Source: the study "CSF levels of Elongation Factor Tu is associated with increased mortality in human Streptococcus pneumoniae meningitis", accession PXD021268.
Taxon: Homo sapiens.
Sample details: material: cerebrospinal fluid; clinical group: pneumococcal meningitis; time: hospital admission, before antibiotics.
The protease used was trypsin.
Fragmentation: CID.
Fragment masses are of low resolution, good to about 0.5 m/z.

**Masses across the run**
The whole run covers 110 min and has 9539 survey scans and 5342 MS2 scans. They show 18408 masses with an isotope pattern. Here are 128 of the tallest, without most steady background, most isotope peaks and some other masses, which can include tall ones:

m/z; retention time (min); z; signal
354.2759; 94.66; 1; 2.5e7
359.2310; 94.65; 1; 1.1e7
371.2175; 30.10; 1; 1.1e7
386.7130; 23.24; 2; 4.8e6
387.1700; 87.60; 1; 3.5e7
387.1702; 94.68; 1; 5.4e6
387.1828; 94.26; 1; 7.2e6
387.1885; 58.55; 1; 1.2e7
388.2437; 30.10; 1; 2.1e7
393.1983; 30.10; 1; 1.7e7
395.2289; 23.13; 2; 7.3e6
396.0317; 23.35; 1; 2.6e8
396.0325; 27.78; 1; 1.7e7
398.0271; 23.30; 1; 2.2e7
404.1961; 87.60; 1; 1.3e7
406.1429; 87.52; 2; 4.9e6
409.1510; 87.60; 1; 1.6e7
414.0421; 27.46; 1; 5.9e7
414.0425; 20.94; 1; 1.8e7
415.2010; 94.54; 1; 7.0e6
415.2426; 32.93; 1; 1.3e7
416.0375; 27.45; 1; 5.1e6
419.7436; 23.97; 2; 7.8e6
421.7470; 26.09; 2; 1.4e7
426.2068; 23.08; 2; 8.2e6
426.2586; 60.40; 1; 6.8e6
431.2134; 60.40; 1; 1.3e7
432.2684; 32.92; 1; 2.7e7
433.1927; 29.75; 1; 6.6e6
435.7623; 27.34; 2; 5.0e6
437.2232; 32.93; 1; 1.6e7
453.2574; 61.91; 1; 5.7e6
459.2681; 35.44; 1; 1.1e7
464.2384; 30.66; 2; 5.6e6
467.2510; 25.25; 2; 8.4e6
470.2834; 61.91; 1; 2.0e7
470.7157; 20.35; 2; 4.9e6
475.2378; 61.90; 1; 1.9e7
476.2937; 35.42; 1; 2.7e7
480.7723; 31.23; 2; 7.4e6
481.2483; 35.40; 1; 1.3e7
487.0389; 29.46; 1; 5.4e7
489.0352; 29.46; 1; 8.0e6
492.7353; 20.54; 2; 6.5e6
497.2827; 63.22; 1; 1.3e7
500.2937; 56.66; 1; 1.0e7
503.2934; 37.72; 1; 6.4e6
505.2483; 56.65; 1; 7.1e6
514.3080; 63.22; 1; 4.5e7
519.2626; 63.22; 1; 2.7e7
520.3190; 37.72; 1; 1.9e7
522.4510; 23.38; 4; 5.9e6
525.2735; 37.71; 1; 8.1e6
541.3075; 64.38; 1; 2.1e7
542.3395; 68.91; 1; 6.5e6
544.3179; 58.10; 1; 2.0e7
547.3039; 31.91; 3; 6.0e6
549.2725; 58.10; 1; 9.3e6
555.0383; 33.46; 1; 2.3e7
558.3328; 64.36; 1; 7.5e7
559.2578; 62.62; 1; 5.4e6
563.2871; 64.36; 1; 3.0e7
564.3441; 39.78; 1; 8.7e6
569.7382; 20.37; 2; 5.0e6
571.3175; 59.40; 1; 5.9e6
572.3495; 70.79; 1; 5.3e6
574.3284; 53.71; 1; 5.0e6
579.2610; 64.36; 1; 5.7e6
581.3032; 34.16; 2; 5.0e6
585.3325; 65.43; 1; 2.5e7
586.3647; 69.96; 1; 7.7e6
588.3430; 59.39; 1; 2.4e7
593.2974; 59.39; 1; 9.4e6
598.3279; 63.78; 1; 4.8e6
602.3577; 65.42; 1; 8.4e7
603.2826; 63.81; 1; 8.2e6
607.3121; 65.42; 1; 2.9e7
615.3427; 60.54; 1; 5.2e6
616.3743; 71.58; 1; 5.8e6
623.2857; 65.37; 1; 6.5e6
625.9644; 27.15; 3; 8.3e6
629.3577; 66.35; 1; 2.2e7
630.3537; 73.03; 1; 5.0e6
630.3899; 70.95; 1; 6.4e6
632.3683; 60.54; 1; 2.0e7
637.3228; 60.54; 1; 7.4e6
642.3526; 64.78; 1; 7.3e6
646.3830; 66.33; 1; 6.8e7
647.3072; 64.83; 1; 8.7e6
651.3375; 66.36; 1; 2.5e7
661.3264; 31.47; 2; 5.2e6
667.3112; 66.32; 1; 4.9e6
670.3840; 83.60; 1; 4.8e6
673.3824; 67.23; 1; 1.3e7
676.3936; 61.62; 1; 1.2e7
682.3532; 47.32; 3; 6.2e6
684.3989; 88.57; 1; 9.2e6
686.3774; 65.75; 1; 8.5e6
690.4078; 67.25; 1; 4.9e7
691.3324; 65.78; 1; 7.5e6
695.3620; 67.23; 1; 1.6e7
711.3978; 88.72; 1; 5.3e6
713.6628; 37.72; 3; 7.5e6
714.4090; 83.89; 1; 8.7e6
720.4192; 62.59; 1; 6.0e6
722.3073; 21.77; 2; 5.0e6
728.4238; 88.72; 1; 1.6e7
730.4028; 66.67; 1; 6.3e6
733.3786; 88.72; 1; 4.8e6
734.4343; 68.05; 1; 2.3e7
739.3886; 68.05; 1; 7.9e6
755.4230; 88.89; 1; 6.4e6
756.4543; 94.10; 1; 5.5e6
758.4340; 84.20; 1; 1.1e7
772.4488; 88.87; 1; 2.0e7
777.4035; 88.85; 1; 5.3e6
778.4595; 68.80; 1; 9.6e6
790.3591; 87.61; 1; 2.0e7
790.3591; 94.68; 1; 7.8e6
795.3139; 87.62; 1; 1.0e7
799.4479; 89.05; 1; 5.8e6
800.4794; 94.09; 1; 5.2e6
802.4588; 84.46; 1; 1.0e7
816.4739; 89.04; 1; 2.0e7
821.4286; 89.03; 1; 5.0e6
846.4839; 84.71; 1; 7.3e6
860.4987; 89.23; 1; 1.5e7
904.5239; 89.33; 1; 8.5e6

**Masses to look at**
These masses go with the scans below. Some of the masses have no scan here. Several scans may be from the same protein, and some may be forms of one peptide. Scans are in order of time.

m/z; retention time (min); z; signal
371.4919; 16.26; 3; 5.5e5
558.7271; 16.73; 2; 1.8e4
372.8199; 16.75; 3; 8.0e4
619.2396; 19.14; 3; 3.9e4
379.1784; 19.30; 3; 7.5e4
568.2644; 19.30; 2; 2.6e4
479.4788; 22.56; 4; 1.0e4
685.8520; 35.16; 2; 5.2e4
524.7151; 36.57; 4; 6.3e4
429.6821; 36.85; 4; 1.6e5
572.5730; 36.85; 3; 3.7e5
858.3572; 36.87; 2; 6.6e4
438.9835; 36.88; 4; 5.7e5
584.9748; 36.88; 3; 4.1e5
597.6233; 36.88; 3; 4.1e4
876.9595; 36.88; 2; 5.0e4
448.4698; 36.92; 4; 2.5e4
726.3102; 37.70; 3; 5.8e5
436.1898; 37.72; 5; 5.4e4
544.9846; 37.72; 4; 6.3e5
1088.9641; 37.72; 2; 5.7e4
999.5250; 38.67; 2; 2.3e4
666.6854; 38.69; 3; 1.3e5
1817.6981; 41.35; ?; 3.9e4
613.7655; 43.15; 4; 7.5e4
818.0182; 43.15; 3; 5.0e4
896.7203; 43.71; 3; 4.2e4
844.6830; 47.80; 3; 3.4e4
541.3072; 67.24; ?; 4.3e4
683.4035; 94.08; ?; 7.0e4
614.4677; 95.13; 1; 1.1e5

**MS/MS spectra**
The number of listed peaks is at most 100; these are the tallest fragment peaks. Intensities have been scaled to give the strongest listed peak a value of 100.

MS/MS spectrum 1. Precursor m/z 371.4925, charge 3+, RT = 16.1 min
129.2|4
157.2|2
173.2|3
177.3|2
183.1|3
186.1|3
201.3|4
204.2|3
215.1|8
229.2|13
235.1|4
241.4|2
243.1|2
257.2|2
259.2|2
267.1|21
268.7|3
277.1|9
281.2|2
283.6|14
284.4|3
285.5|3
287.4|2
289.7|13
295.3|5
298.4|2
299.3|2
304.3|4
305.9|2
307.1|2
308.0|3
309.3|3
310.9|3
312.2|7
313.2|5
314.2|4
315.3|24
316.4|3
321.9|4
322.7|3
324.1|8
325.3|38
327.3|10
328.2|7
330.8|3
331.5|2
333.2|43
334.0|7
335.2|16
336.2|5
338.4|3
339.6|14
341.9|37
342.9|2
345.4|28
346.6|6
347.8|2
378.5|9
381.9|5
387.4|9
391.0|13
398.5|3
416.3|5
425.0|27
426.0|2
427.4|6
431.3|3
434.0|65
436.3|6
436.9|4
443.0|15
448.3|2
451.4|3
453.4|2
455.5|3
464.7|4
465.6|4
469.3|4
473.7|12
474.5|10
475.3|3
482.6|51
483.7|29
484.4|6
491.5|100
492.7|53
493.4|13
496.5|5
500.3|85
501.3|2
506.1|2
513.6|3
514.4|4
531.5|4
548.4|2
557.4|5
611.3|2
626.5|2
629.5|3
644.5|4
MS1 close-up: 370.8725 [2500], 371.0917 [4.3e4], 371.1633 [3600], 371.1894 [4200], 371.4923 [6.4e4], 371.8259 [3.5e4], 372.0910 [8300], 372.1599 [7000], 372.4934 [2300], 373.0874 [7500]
Proposed peptide: none found

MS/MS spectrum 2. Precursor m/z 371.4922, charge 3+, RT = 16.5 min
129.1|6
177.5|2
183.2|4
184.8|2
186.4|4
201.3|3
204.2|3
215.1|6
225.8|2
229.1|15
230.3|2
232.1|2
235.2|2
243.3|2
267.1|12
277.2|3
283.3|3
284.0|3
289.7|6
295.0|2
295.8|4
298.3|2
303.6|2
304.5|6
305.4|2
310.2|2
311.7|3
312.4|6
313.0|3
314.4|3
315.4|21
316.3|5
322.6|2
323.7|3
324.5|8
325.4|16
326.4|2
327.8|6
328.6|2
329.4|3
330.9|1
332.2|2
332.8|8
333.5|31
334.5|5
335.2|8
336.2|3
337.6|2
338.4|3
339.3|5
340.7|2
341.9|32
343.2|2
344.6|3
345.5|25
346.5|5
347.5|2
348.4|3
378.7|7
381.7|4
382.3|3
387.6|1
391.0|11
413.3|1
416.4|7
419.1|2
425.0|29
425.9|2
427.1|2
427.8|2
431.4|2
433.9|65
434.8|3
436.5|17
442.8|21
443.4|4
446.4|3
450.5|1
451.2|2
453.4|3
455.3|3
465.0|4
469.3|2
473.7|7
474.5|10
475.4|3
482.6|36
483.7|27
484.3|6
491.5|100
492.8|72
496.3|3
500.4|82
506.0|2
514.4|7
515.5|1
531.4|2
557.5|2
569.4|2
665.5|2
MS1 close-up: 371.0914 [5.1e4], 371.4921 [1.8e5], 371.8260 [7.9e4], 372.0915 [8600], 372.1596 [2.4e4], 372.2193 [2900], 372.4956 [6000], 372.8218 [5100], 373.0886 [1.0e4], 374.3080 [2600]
Proposed peptide: unknown

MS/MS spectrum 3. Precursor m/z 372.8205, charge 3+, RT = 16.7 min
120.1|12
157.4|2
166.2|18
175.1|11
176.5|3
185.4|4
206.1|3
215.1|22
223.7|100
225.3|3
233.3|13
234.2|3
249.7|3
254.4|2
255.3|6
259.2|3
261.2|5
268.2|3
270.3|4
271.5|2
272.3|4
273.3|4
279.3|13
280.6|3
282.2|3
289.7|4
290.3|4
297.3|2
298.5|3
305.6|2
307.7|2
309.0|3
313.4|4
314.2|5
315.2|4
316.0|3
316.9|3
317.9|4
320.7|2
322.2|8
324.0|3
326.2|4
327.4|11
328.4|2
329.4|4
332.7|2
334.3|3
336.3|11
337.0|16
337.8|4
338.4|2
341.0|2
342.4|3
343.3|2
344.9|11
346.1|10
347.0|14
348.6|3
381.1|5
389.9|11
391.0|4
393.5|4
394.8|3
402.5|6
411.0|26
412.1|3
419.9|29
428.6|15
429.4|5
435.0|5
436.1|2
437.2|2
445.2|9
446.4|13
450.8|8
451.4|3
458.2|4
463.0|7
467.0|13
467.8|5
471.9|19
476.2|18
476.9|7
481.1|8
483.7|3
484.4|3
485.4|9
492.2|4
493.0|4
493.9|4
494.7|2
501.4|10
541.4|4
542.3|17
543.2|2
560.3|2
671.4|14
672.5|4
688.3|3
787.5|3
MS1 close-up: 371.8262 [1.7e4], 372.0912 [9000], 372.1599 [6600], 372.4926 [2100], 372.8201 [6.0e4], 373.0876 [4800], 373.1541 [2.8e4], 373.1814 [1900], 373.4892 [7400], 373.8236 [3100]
Proposed peptide: FLENEDRR + a calcium ion in place of two protons (+37.947 Da) (site open)
How sure: strong, 90%
Not ruled out: none
Marked peaks: [(223.7, "y3^2"), (419.9, "y6-18^2"), (471.9, "b7^2"), (166.2, "y2^2"), (542.3, "b4"), (671.4, "b5"), (446.4, "y3"), (233.3, "a2"), (327.4, "b5-18^2"), (336.3, "b5^2 or y5-18^2"), (175.1, "y1"), (485.4, "y7^2"), (261.2, "b2"), (672.5, "b5 iso1"), (543.2, "b4 iso1")]

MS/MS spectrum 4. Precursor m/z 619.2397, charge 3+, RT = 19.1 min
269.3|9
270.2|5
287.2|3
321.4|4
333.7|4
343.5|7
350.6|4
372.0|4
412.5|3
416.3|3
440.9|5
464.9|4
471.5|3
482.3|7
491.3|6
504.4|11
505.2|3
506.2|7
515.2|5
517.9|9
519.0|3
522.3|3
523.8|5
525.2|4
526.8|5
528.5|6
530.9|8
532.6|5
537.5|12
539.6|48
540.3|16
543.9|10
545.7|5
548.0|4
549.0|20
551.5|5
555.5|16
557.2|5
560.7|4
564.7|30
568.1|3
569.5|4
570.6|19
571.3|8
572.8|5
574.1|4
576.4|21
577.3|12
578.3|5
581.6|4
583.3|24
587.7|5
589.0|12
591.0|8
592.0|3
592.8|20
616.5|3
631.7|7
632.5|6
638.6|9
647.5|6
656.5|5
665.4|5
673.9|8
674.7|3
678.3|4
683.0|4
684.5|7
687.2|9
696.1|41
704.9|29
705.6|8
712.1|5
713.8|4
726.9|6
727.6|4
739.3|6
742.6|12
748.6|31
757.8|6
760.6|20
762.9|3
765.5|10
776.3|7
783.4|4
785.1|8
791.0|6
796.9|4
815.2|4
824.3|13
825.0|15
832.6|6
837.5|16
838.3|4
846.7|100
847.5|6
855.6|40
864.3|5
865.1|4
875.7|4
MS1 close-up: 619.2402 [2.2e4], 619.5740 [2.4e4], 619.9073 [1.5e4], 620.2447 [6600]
Proposed peptide: not identified

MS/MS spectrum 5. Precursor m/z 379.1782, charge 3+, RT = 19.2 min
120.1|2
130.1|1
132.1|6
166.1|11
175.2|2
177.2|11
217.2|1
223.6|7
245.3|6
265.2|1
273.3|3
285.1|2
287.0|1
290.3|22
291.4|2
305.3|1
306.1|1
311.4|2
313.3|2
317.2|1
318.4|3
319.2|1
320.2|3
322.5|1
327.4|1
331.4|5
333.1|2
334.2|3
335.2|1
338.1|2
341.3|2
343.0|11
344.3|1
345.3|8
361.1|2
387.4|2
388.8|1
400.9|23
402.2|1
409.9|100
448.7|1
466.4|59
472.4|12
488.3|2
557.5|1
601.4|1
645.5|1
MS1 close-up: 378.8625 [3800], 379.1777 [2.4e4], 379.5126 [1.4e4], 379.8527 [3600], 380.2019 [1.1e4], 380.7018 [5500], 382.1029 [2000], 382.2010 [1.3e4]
Proposed peptide: [+57.0215]-FLENEDRR
How sure: strong, 90%
Not ruled out: none
Marked peaks: [(409.9, "y6^2"), (466.4, "y7^2"), (400.9, "y6-18^2"), (290.3, "a2"), (472.4, "b7-18^2"), (177.2, "a1"), (166.1, "y2^2"), (345.3, "y5^2"), (223.6, "y3^2"), (331.4, "y2"), (318.4, "b2")]

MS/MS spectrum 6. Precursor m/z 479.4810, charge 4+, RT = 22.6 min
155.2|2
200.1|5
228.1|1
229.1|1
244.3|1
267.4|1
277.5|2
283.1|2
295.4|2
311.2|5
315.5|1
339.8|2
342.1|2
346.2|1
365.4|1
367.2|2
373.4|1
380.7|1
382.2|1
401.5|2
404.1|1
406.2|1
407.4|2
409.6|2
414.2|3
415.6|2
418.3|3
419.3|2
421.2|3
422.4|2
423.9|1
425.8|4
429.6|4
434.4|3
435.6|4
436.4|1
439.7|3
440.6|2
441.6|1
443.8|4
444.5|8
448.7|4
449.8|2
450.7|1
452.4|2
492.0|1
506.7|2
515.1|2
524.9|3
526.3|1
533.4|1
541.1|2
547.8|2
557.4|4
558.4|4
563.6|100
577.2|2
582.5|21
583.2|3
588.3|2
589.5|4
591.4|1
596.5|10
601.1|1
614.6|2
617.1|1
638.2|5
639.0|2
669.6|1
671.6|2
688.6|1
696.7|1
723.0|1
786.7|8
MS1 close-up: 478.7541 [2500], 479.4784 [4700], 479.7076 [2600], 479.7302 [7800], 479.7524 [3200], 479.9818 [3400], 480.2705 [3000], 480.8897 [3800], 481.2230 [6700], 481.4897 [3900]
Proposed peptide: [+57.0215]-AVGDKLPEC[+57.0215]EAVC[+57.0215]GKPK
How sure: weak, 45%
Not ruled out: AVGDK[+57.0215]LPEC[+57.0215]EAVC[+57.0215]GKPK, very weak, 10%; AVGDKLPE[+57.0215]C[+57.0215]EAVC[+57.0215]GKPK, very weak, 10%; AVGD[+57.0215]KLPEC[+57.0215]EAVC[+57.0215]GKPK, very weak, 5%
Localization is not certain.
Marked peaks, assuming the first: [(563.6, "y15^3"), (596.5, "y16^3"), (200.1, "a2"), (524.9, "y9^2"), (434.4, "b8^2")]

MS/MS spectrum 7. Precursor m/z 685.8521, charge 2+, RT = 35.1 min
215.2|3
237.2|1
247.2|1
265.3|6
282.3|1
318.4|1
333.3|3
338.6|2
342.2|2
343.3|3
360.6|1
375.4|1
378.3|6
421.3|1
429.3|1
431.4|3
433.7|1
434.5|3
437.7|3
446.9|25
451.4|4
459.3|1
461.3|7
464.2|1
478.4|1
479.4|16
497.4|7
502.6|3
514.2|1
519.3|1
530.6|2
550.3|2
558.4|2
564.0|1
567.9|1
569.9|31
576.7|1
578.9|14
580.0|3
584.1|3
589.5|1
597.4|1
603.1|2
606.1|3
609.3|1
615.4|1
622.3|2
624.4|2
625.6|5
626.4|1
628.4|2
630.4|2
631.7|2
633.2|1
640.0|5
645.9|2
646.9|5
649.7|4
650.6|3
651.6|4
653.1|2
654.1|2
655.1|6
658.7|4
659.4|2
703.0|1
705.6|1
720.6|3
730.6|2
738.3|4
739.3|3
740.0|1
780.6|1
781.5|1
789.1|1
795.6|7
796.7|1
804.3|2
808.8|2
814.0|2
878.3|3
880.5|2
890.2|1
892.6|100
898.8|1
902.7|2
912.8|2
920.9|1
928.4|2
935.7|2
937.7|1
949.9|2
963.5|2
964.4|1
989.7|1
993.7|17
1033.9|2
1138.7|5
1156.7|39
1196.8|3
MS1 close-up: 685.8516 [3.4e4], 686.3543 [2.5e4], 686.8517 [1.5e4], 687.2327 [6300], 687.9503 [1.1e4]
Proposed peptide: TIYTPGSTVLYR
How sure: very strong, 99%
Not ruled out: none
Marked peaks: [(892.6, "y8"), (1156.7, "y10"), (569.9, "y10-18^2"), (446.9, "y8^2"), (993.7, "y9"), (479.4, "b4"), (578.9, "y10^2"), (795.6, "y7"), (497.4, "y9^2"), (461.3, "b4-18"), (378.3, "b3"), (1138.7, "y10-18"), (651.6, "y5"), (215.2, "b2"), (1196.8, "b11"), (558.4, "b5-18"), (550.3, "y4"), (796.7, "y7 iso1")]

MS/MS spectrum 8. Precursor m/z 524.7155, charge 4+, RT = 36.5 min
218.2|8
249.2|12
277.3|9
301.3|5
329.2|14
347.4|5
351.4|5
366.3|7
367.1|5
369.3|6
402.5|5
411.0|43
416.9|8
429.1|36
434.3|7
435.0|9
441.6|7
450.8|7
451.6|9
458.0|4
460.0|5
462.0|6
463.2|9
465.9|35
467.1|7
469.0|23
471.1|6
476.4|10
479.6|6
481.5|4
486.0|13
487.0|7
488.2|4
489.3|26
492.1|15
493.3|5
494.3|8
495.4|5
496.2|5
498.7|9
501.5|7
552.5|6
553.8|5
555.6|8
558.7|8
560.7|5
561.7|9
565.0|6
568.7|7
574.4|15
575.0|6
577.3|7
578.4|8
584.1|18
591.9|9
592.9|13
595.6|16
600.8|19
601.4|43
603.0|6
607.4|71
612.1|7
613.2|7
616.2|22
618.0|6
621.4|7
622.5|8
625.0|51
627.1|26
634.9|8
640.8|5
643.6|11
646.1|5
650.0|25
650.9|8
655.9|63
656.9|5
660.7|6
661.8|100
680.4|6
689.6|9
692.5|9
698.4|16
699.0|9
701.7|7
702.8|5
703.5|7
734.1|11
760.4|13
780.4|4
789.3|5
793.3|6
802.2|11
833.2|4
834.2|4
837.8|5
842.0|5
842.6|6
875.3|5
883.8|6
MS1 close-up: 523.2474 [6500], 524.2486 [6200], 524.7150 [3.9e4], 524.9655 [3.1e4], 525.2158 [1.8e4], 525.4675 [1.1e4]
Proposed peptide: none found

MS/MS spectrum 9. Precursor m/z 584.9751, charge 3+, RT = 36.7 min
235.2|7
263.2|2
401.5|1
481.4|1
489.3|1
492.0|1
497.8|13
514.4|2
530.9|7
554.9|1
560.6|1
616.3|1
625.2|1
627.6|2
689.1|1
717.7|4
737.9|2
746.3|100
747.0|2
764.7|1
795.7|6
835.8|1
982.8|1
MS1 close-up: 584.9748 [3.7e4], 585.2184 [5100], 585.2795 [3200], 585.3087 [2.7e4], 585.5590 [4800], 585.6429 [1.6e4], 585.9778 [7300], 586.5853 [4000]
Proposed peptide: YVGGQEHFAHLLILR
How sure: very strong, 99%
Not ruled out: none
Marked peaks: [(746.3, "y13^2"), (497.8, "y13^3"), (235.2, "a2"), (530.9, "y14^3"), (795.7, "y14^2"), (717.7, "y12^2"), (982.8, "y8")]

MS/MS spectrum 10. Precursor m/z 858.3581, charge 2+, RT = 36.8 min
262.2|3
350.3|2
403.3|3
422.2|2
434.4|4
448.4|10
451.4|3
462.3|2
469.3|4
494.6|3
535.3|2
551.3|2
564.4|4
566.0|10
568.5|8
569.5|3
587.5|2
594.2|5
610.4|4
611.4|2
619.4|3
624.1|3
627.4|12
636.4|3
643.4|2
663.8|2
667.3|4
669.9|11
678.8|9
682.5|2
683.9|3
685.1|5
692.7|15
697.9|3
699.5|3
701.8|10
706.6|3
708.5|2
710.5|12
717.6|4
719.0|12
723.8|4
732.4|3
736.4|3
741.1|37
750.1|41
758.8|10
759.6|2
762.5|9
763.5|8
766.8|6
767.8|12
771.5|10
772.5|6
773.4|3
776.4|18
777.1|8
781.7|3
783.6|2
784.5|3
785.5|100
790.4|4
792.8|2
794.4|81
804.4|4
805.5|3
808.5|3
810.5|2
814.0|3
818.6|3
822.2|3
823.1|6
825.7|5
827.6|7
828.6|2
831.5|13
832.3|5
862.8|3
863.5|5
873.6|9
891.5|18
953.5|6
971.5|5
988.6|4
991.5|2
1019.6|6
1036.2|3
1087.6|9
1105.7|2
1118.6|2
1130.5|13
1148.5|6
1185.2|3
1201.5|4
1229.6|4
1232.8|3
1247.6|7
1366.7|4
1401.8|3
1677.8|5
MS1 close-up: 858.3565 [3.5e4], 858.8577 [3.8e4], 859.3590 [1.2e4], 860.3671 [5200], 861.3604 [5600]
Proposed peptide: FNWYVDGVEVHNAK, carrying a calcium ion in place of two protons (+37.947 Da) at an undetermined site
How sure: strong, 90%
Not ruled out: none
Marked peaks: [(750.1, "b12^2"), (741.1, "b12-18^2"), (891.5, "y8"), (1130.5, "b9-18"), (719.0, "y12-18^2"), (710.5, "b5"), (448.4, "b3"), (873.6, "y8-18"), (1087.6, "y10-18"), (568.5, "y5"), (1247.6, "b10"), (1148.5, "b9"), (825.7, "b6"), (594.2, "b4-17"), (1229.6, "b10-18"), (988.6, "y9-18"), (469.3, "y4"), (1366.7, "b11-18"), (451.4, "y4-18"), (569.5, "y5 iso1"), (262.2, "b2"), (808.5, "b6-17"), (1105.7, "y10"), (551.3, "y5-17"), (682.5, "a5")]

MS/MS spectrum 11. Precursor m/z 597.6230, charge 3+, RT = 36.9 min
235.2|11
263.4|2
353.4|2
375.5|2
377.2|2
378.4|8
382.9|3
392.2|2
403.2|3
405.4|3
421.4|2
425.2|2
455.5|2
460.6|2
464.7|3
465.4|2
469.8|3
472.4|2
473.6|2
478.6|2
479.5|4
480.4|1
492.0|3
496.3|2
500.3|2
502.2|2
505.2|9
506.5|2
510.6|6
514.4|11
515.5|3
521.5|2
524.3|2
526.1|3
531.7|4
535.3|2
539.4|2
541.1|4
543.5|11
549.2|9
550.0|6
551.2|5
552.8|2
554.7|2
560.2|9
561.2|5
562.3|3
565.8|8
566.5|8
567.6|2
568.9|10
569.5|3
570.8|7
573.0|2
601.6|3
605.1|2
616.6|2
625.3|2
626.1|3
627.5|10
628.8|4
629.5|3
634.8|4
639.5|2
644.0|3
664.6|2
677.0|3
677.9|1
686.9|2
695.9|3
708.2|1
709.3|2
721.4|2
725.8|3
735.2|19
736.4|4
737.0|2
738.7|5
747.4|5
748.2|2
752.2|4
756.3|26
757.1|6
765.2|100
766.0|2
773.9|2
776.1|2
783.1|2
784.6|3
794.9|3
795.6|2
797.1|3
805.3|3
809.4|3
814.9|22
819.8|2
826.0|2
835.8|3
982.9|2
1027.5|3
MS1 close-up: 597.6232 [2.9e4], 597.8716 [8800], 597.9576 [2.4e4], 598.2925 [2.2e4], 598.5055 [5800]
Relative to scan 9, the neutral mass is about 37.94 Da heavier. Moved by the same mass, divided by the ion's charge: scan 9's y13^2 to 765.2, y14^2 to 814.9, y14^3 to 543.5.
Proposed peptide: YVGGQEHFAHLLILR, carrying a calcium ion in place of two protons (+37.947 Da) at an undetermined site
How sure: strong, 90%
Not ruled out: none
Marked peaks: [(765.2, "y13^2"), (756.3, "y13-18^2 or y13-17^2"), (814.9, "y14^2"), (514.4, "y4 or b9^2"), (235.2, "a2"), (543.5, "y14^3"), (627.5, "y5"), (505.2, "b5"), (560.2, "y9^2"), (1027.5, "b9"), (809.4, "b7")]

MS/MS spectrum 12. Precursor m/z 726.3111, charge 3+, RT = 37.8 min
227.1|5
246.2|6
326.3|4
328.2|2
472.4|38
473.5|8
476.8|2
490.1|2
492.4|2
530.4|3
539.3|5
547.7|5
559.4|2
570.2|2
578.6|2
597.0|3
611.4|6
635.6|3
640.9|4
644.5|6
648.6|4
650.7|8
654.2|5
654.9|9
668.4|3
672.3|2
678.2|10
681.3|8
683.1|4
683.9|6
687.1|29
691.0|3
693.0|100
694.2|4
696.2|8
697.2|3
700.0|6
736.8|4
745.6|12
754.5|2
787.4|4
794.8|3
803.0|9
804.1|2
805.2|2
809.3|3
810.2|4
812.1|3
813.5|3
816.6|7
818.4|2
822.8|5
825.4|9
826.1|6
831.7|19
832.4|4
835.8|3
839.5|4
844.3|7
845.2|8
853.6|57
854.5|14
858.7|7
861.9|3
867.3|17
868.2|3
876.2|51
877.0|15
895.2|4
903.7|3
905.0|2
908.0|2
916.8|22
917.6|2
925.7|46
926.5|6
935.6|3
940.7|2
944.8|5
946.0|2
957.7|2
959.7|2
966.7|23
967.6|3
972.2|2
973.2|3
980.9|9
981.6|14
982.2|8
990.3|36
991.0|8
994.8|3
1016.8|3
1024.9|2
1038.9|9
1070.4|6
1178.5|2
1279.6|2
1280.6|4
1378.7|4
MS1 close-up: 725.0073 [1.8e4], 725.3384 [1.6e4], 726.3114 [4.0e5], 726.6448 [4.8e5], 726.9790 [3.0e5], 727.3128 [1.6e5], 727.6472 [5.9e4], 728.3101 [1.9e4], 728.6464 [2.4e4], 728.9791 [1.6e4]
Proposed peptide: TPEVTC[+57.0215]VVVDVSHEDPEVK with a calcium ion in place of two protons (+37.947 Da) (unlocalised)
How sure: strong, 90%
Not ruled out: none
Marked peaks: [(693.0, "y18^3"), (853.6, "b15^2"), (876.2, "y15^2"), (925.7, "y16^2"), (472.4, "y4"), (990.3, "y17^2"), (966.7, "b17^2"), (916.8, "y16-18^2 or y16-17^2"), (867.3, "y15-18^2 or y15-17^2"), (745.6, "y13^2"), (980.9, "y17-18^2"), (1038.9, "y18^2"), (825.4, "y14^2"), (696.2, "y12^2"), (473.5, "y4 iso1"), (246.2, "y2"), (539.3, "y9^2"), (787.4, "b7"), (597.0, "y10^2"), (328.2, "b3")]

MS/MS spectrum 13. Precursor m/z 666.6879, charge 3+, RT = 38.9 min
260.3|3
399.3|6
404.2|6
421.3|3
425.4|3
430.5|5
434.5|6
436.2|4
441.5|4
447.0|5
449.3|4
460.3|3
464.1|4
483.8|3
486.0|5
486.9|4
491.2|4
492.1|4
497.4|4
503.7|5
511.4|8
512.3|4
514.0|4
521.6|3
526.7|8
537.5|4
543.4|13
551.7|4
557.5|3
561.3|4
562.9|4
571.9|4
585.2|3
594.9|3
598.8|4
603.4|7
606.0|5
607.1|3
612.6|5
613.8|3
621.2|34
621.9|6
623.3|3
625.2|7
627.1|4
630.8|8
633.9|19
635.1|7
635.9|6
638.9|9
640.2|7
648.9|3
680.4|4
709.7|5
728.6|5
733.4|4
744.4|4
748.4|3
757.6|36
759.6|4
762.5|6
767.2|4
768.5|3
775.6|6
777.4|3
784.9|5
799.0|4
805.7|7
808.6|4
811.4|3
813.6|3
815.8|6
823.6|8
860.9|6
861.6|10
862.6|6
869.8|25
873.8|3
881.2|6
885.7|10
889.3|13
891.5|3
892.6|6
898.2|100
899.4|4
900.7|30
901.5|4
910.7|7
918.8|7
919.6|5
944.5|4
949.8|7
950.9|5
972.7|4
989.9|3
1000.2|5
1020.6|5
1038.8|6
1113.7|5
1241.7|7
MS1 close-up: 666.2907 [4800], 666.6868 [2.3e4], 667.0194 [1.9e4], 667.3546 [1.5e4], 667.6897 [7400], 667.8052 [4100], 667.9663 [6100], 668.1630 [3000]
Proposed peptide: VETLENANRTLLQQLQK
How sure: strong, 90%
Not ruled out: none
Marked peaks: [(757.6, "y6"), (621.2, "y10^2 or b11^2"), (633.9, "y16^3"), (885.7, "y15^2")]

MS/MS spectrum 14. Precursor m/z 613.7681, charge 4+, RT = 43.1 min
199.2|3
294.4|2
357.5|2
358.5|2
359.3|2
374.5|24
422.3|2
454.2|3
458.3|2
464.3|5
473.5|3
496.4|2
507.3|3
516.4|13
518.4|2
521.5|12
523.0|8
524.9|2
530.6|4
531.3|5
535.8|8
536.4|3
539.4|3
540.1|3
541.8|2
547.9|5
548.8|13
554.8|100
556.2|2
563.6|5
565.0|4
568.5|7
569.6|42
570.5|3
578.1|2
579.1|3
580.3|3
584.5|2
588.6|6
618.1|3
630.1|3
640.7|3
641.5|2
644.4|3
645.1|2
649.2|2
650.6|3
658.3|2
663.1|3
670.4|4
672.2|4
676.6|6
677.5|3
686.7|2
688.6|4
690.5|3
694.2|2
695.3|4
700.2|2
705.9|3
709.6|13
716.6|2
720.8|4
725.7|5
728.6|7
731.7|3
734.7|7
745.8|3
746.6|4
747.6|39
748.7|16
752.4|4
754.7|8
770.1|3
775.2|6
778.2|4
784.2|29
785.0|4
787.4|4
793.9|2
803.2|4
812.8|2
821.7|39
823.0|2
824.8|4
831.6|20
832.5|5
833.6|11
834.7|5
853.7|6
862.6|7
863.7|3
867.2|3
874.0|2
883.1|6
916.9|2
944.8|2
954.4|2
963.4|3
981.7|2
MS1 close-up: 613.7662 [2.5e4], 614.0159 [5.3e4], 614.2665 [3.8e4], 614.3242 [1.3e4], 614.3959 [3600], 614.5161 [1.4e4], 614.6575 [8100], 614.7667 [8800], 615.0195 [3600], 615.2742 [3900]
Proposed peptide: TPEVTC[+57.0215]VVVDVSHEDPEVQFK, carrying a potassium ion in place of a proton (+37.956 Da) at an undetermined site
How sure: strong, 90%
Not ruled out: none
Marked peaks: [(569.6, "b10^2 or b15^3"), (747.6, "y6"), (784.2, "y13^2"), (374.5, "y6^2"), (748.7, "y6 iso1"), (521.5, "y4"), (833.6, "y14^2"), (523.0, "y13^3"), (862.6, "y7"), (688.6, "b6"), (199.2, "b2"), (863.7, "y7 iso1"), (294.4, "y2"), (422.3, "y3")]

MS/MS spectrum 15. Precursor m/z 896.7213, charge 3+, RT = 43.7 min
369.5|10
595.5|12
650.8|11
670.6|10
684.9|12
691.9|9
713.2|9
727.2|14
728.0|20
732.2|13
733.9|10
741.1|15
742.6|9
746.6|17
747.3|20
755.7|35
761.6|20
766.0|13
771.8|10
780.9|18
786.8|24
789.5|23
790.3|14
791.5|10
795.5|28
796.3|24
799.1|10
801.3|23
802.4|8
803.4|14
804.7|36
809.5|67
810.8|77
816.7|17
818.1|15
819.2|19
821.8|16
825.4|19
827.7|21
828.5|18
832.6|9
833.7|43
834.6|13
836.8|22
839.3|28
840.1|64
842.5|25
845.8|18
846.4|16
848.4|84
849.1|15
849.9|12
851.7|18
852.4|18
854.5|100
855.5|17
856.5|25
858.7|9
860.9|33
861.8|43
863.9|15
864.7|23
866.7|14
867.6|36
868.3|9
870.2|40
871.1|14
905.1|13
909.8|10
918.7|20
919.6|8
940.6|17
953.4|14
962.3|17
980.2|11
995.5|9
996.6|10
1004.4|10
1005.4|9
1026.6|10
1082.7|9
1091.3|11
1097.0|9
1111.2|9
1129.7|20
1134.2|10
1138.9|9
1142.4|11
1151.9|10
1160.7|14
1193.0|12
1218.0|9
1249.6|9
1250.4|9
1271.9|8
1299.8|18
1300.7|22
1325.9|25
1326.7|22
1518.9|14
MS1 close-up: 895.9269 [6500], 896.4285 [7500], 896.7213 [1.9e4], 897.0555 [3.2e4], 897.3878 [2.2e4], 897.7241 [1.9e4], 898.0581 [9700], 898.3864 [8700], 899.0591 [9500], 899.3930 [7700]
Proposed peptide: LVRPEVDVMC[+57.0215]TAFHDNEETFLK and a calcium ion in place of two protons (+37.947 Da), position not fixed by the fragments
How sure: very weak, 30%
Not ruled out: none
Marked peaks: [(848.4, "b21^3"), (810.8, "b20^3"), (809.5, "b7"), (1300.7, "b11"), (825.4, "y13^2"), (962.3, "b16^2"), (940.6, "y15^2"), (1160.7, "y19^2"), (905.1, "b15^2"), (650.8, "b11^2"), (1026.6, "b17^2"), (1271.9, "b21^2")]

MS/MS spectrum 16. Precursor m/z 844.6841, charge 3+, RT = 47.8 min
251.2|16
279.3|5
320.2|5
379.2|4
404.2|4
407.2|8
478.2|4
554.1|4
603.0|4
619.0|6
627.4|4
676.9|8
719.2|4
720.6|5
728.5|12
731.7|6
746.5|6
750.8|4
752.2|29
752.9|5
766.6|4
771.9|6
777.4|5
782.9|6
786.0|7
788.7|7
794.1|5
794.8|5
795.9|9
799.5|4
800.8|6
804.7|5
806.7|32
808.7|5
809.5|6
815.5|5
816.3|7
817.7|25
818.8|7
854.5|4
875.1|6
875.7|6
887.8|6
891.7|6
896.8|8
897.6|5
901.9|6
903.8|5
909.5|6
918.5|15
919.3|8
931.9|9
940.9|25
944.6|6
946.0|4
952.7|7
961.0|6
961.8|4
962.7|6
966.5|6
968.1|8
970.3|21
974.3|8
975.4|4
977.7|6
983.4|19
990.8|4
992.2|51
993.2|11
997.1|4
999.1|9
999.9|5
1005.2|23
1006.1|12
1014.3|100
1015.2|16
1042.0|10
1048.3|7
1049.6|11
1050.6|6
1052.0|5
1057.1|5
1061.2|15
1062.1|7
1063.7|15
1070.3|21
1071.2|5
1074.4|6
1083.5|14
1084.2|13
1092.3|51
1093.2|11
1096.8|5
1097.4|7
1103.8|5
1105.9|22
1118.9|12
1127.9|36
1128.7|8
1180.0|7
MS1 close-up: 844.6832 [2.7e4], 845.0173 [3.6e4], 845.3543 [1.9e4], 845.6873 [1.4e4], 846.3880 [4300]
Proposed peptide: no reliable match

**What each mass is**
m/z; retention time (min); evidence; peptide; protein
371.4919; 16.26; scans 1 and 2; no label; -
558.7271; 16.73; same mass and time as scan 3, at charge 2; FLENEDRR + a calcium ion in place of two protons (+37.947 Da) (site open); SERPINA1
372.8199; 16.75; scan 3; FLENEDRR and a calcium ion in place of two protons (+37.947 Da), position not fixed by the fragments; SERPINA1
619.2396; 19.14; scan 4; no label; -
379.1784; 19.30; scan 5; [+57.0215]-FLENEDRR; SERPINA1
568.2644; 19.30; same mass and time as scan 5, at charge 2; [+57.0215]-FLENEDRR; SERPINA1
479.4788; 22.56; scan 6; [+57.0215]-AVGDKLPEC[+57.0215]EAVC[+57.0215]GKPK (only a guess); HP (or a close relative), if the peptide is right
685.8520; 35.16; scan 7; TIYTPGSTVLYR; C3
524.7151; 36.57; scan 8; no label; -
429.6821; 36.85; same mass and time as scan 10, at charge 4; FNWYVDGVEVHNAK + a calcium ion in place of two protons (+37.947 Da) (site open); Immunoglobulin gamma-1 heavy chain (P0DOX5) (or a close relative)
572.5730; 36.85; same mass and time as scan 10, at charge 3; FNWYVDGVEVHNAK plus a calcium ion in place of two protons (+37.947 Da), site not determined; Immunoglobulin gamma-1 heavy chain (P0DOX5) (or a close relative)
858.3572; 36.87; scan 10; FNWYVDGVEVHNAK with a calcium ion in place of two protons (+37.947 Da) (unlocalised); Immunoglobulin gamma-1 heavy chain (P0DOX5) (or a close relative)
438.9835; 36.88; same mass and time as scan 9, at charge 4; YVGGQEHFAHLLILR; ORM1
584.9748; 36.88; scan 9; YVGGQEHFAHLLILR; ORM1
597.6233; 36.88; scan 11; YVGGQEHFAHLLILR with a calcium ion in place of two protons (+37.947 Da) (unlocalised); ORM1
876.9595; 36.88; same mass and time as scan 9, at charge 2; YVGGQEHFAHLLILR; ORM1
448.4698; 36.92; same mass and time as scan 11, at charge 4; YVGGQEHFAHLLILR with a calcium ion in place of two protons (+37.947 Da); the site is not settled; ORM1
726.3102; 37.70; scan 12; TPEVTC[+57.0215]VVVDVSHEDPEVK with a calcium ion in place of two protons (+37.947 Da) (unlocalised); Immunoglobulin gamma-1 heavy chain (P0DOX5) (or a close relative)
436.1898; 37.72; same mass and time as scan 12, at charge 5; TPEVTC[+57.0215]VVVDVSHEDPEVK, carrying a calcium ion in place of two protons (+37.947 Da) at an undetermined site; Immunoglobulin gamma-1 heavy chain (P0DOX5) (or a close relative)
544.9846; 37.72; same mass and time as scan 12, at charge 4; TPEVTC[+57.0215]VVVDVSHEDPEVK + a calcium ion in place of two protons (+37.947 Da) (site open); Immunoglobulin gamma-1 heavy chain (P0DOX5) (or a close relative)
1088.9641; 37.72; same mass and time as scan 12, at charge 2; TPEVTC[+57.0215]VVVDVSHEDPEVK with a calcium ion in place of two protons (+37.947 Da); the site is not settled; Immunoglobulin gamma-1 heavy chain (P0DOX5) (or a close relative)
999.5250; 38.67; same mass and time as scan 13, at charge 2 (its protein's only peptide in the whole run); VETLENANRTLLQQLQK; CREB3L1 (rests on one peptide)
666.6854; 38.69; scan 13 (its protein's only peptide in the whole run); VETLENANRTLLQQLQK; CREB3L1 (rests on one peptide)
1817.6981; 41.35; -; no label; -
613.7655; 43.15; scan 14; TPEVTC[+57.0215]VVVDVSHEDPEVQFK, carrying a potassium ion in place of a proton (+37.956 Da) at an undetermined site; IGHG3
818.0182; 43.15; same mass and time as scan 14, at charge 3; TPEVTC[+57.0215]VVVDVSHEDPEVQFK, carrying a potassium ion in place of a proton (+37.956 Da) at an undetermined site; IGHG3
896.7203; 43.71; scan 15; LVRPEVDVMC[+57.0215]TAFHDNEETFLK and a calcium ion in place of two protons (+37.947 Da), position not fixed by the fragments (only a guess); ALB, if the peptide is right
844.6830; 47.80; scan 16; no label; -
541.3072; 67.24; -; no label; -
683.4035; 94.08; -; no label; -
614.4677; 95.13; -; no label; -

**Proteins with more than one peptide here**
- Scans 10 and 12: 2 peptides of Immunoglobulin gamma-1 heavy chain (P0DOX5). These scans cover residues 258-290 of its 449 residues. Each could also come from a close relative.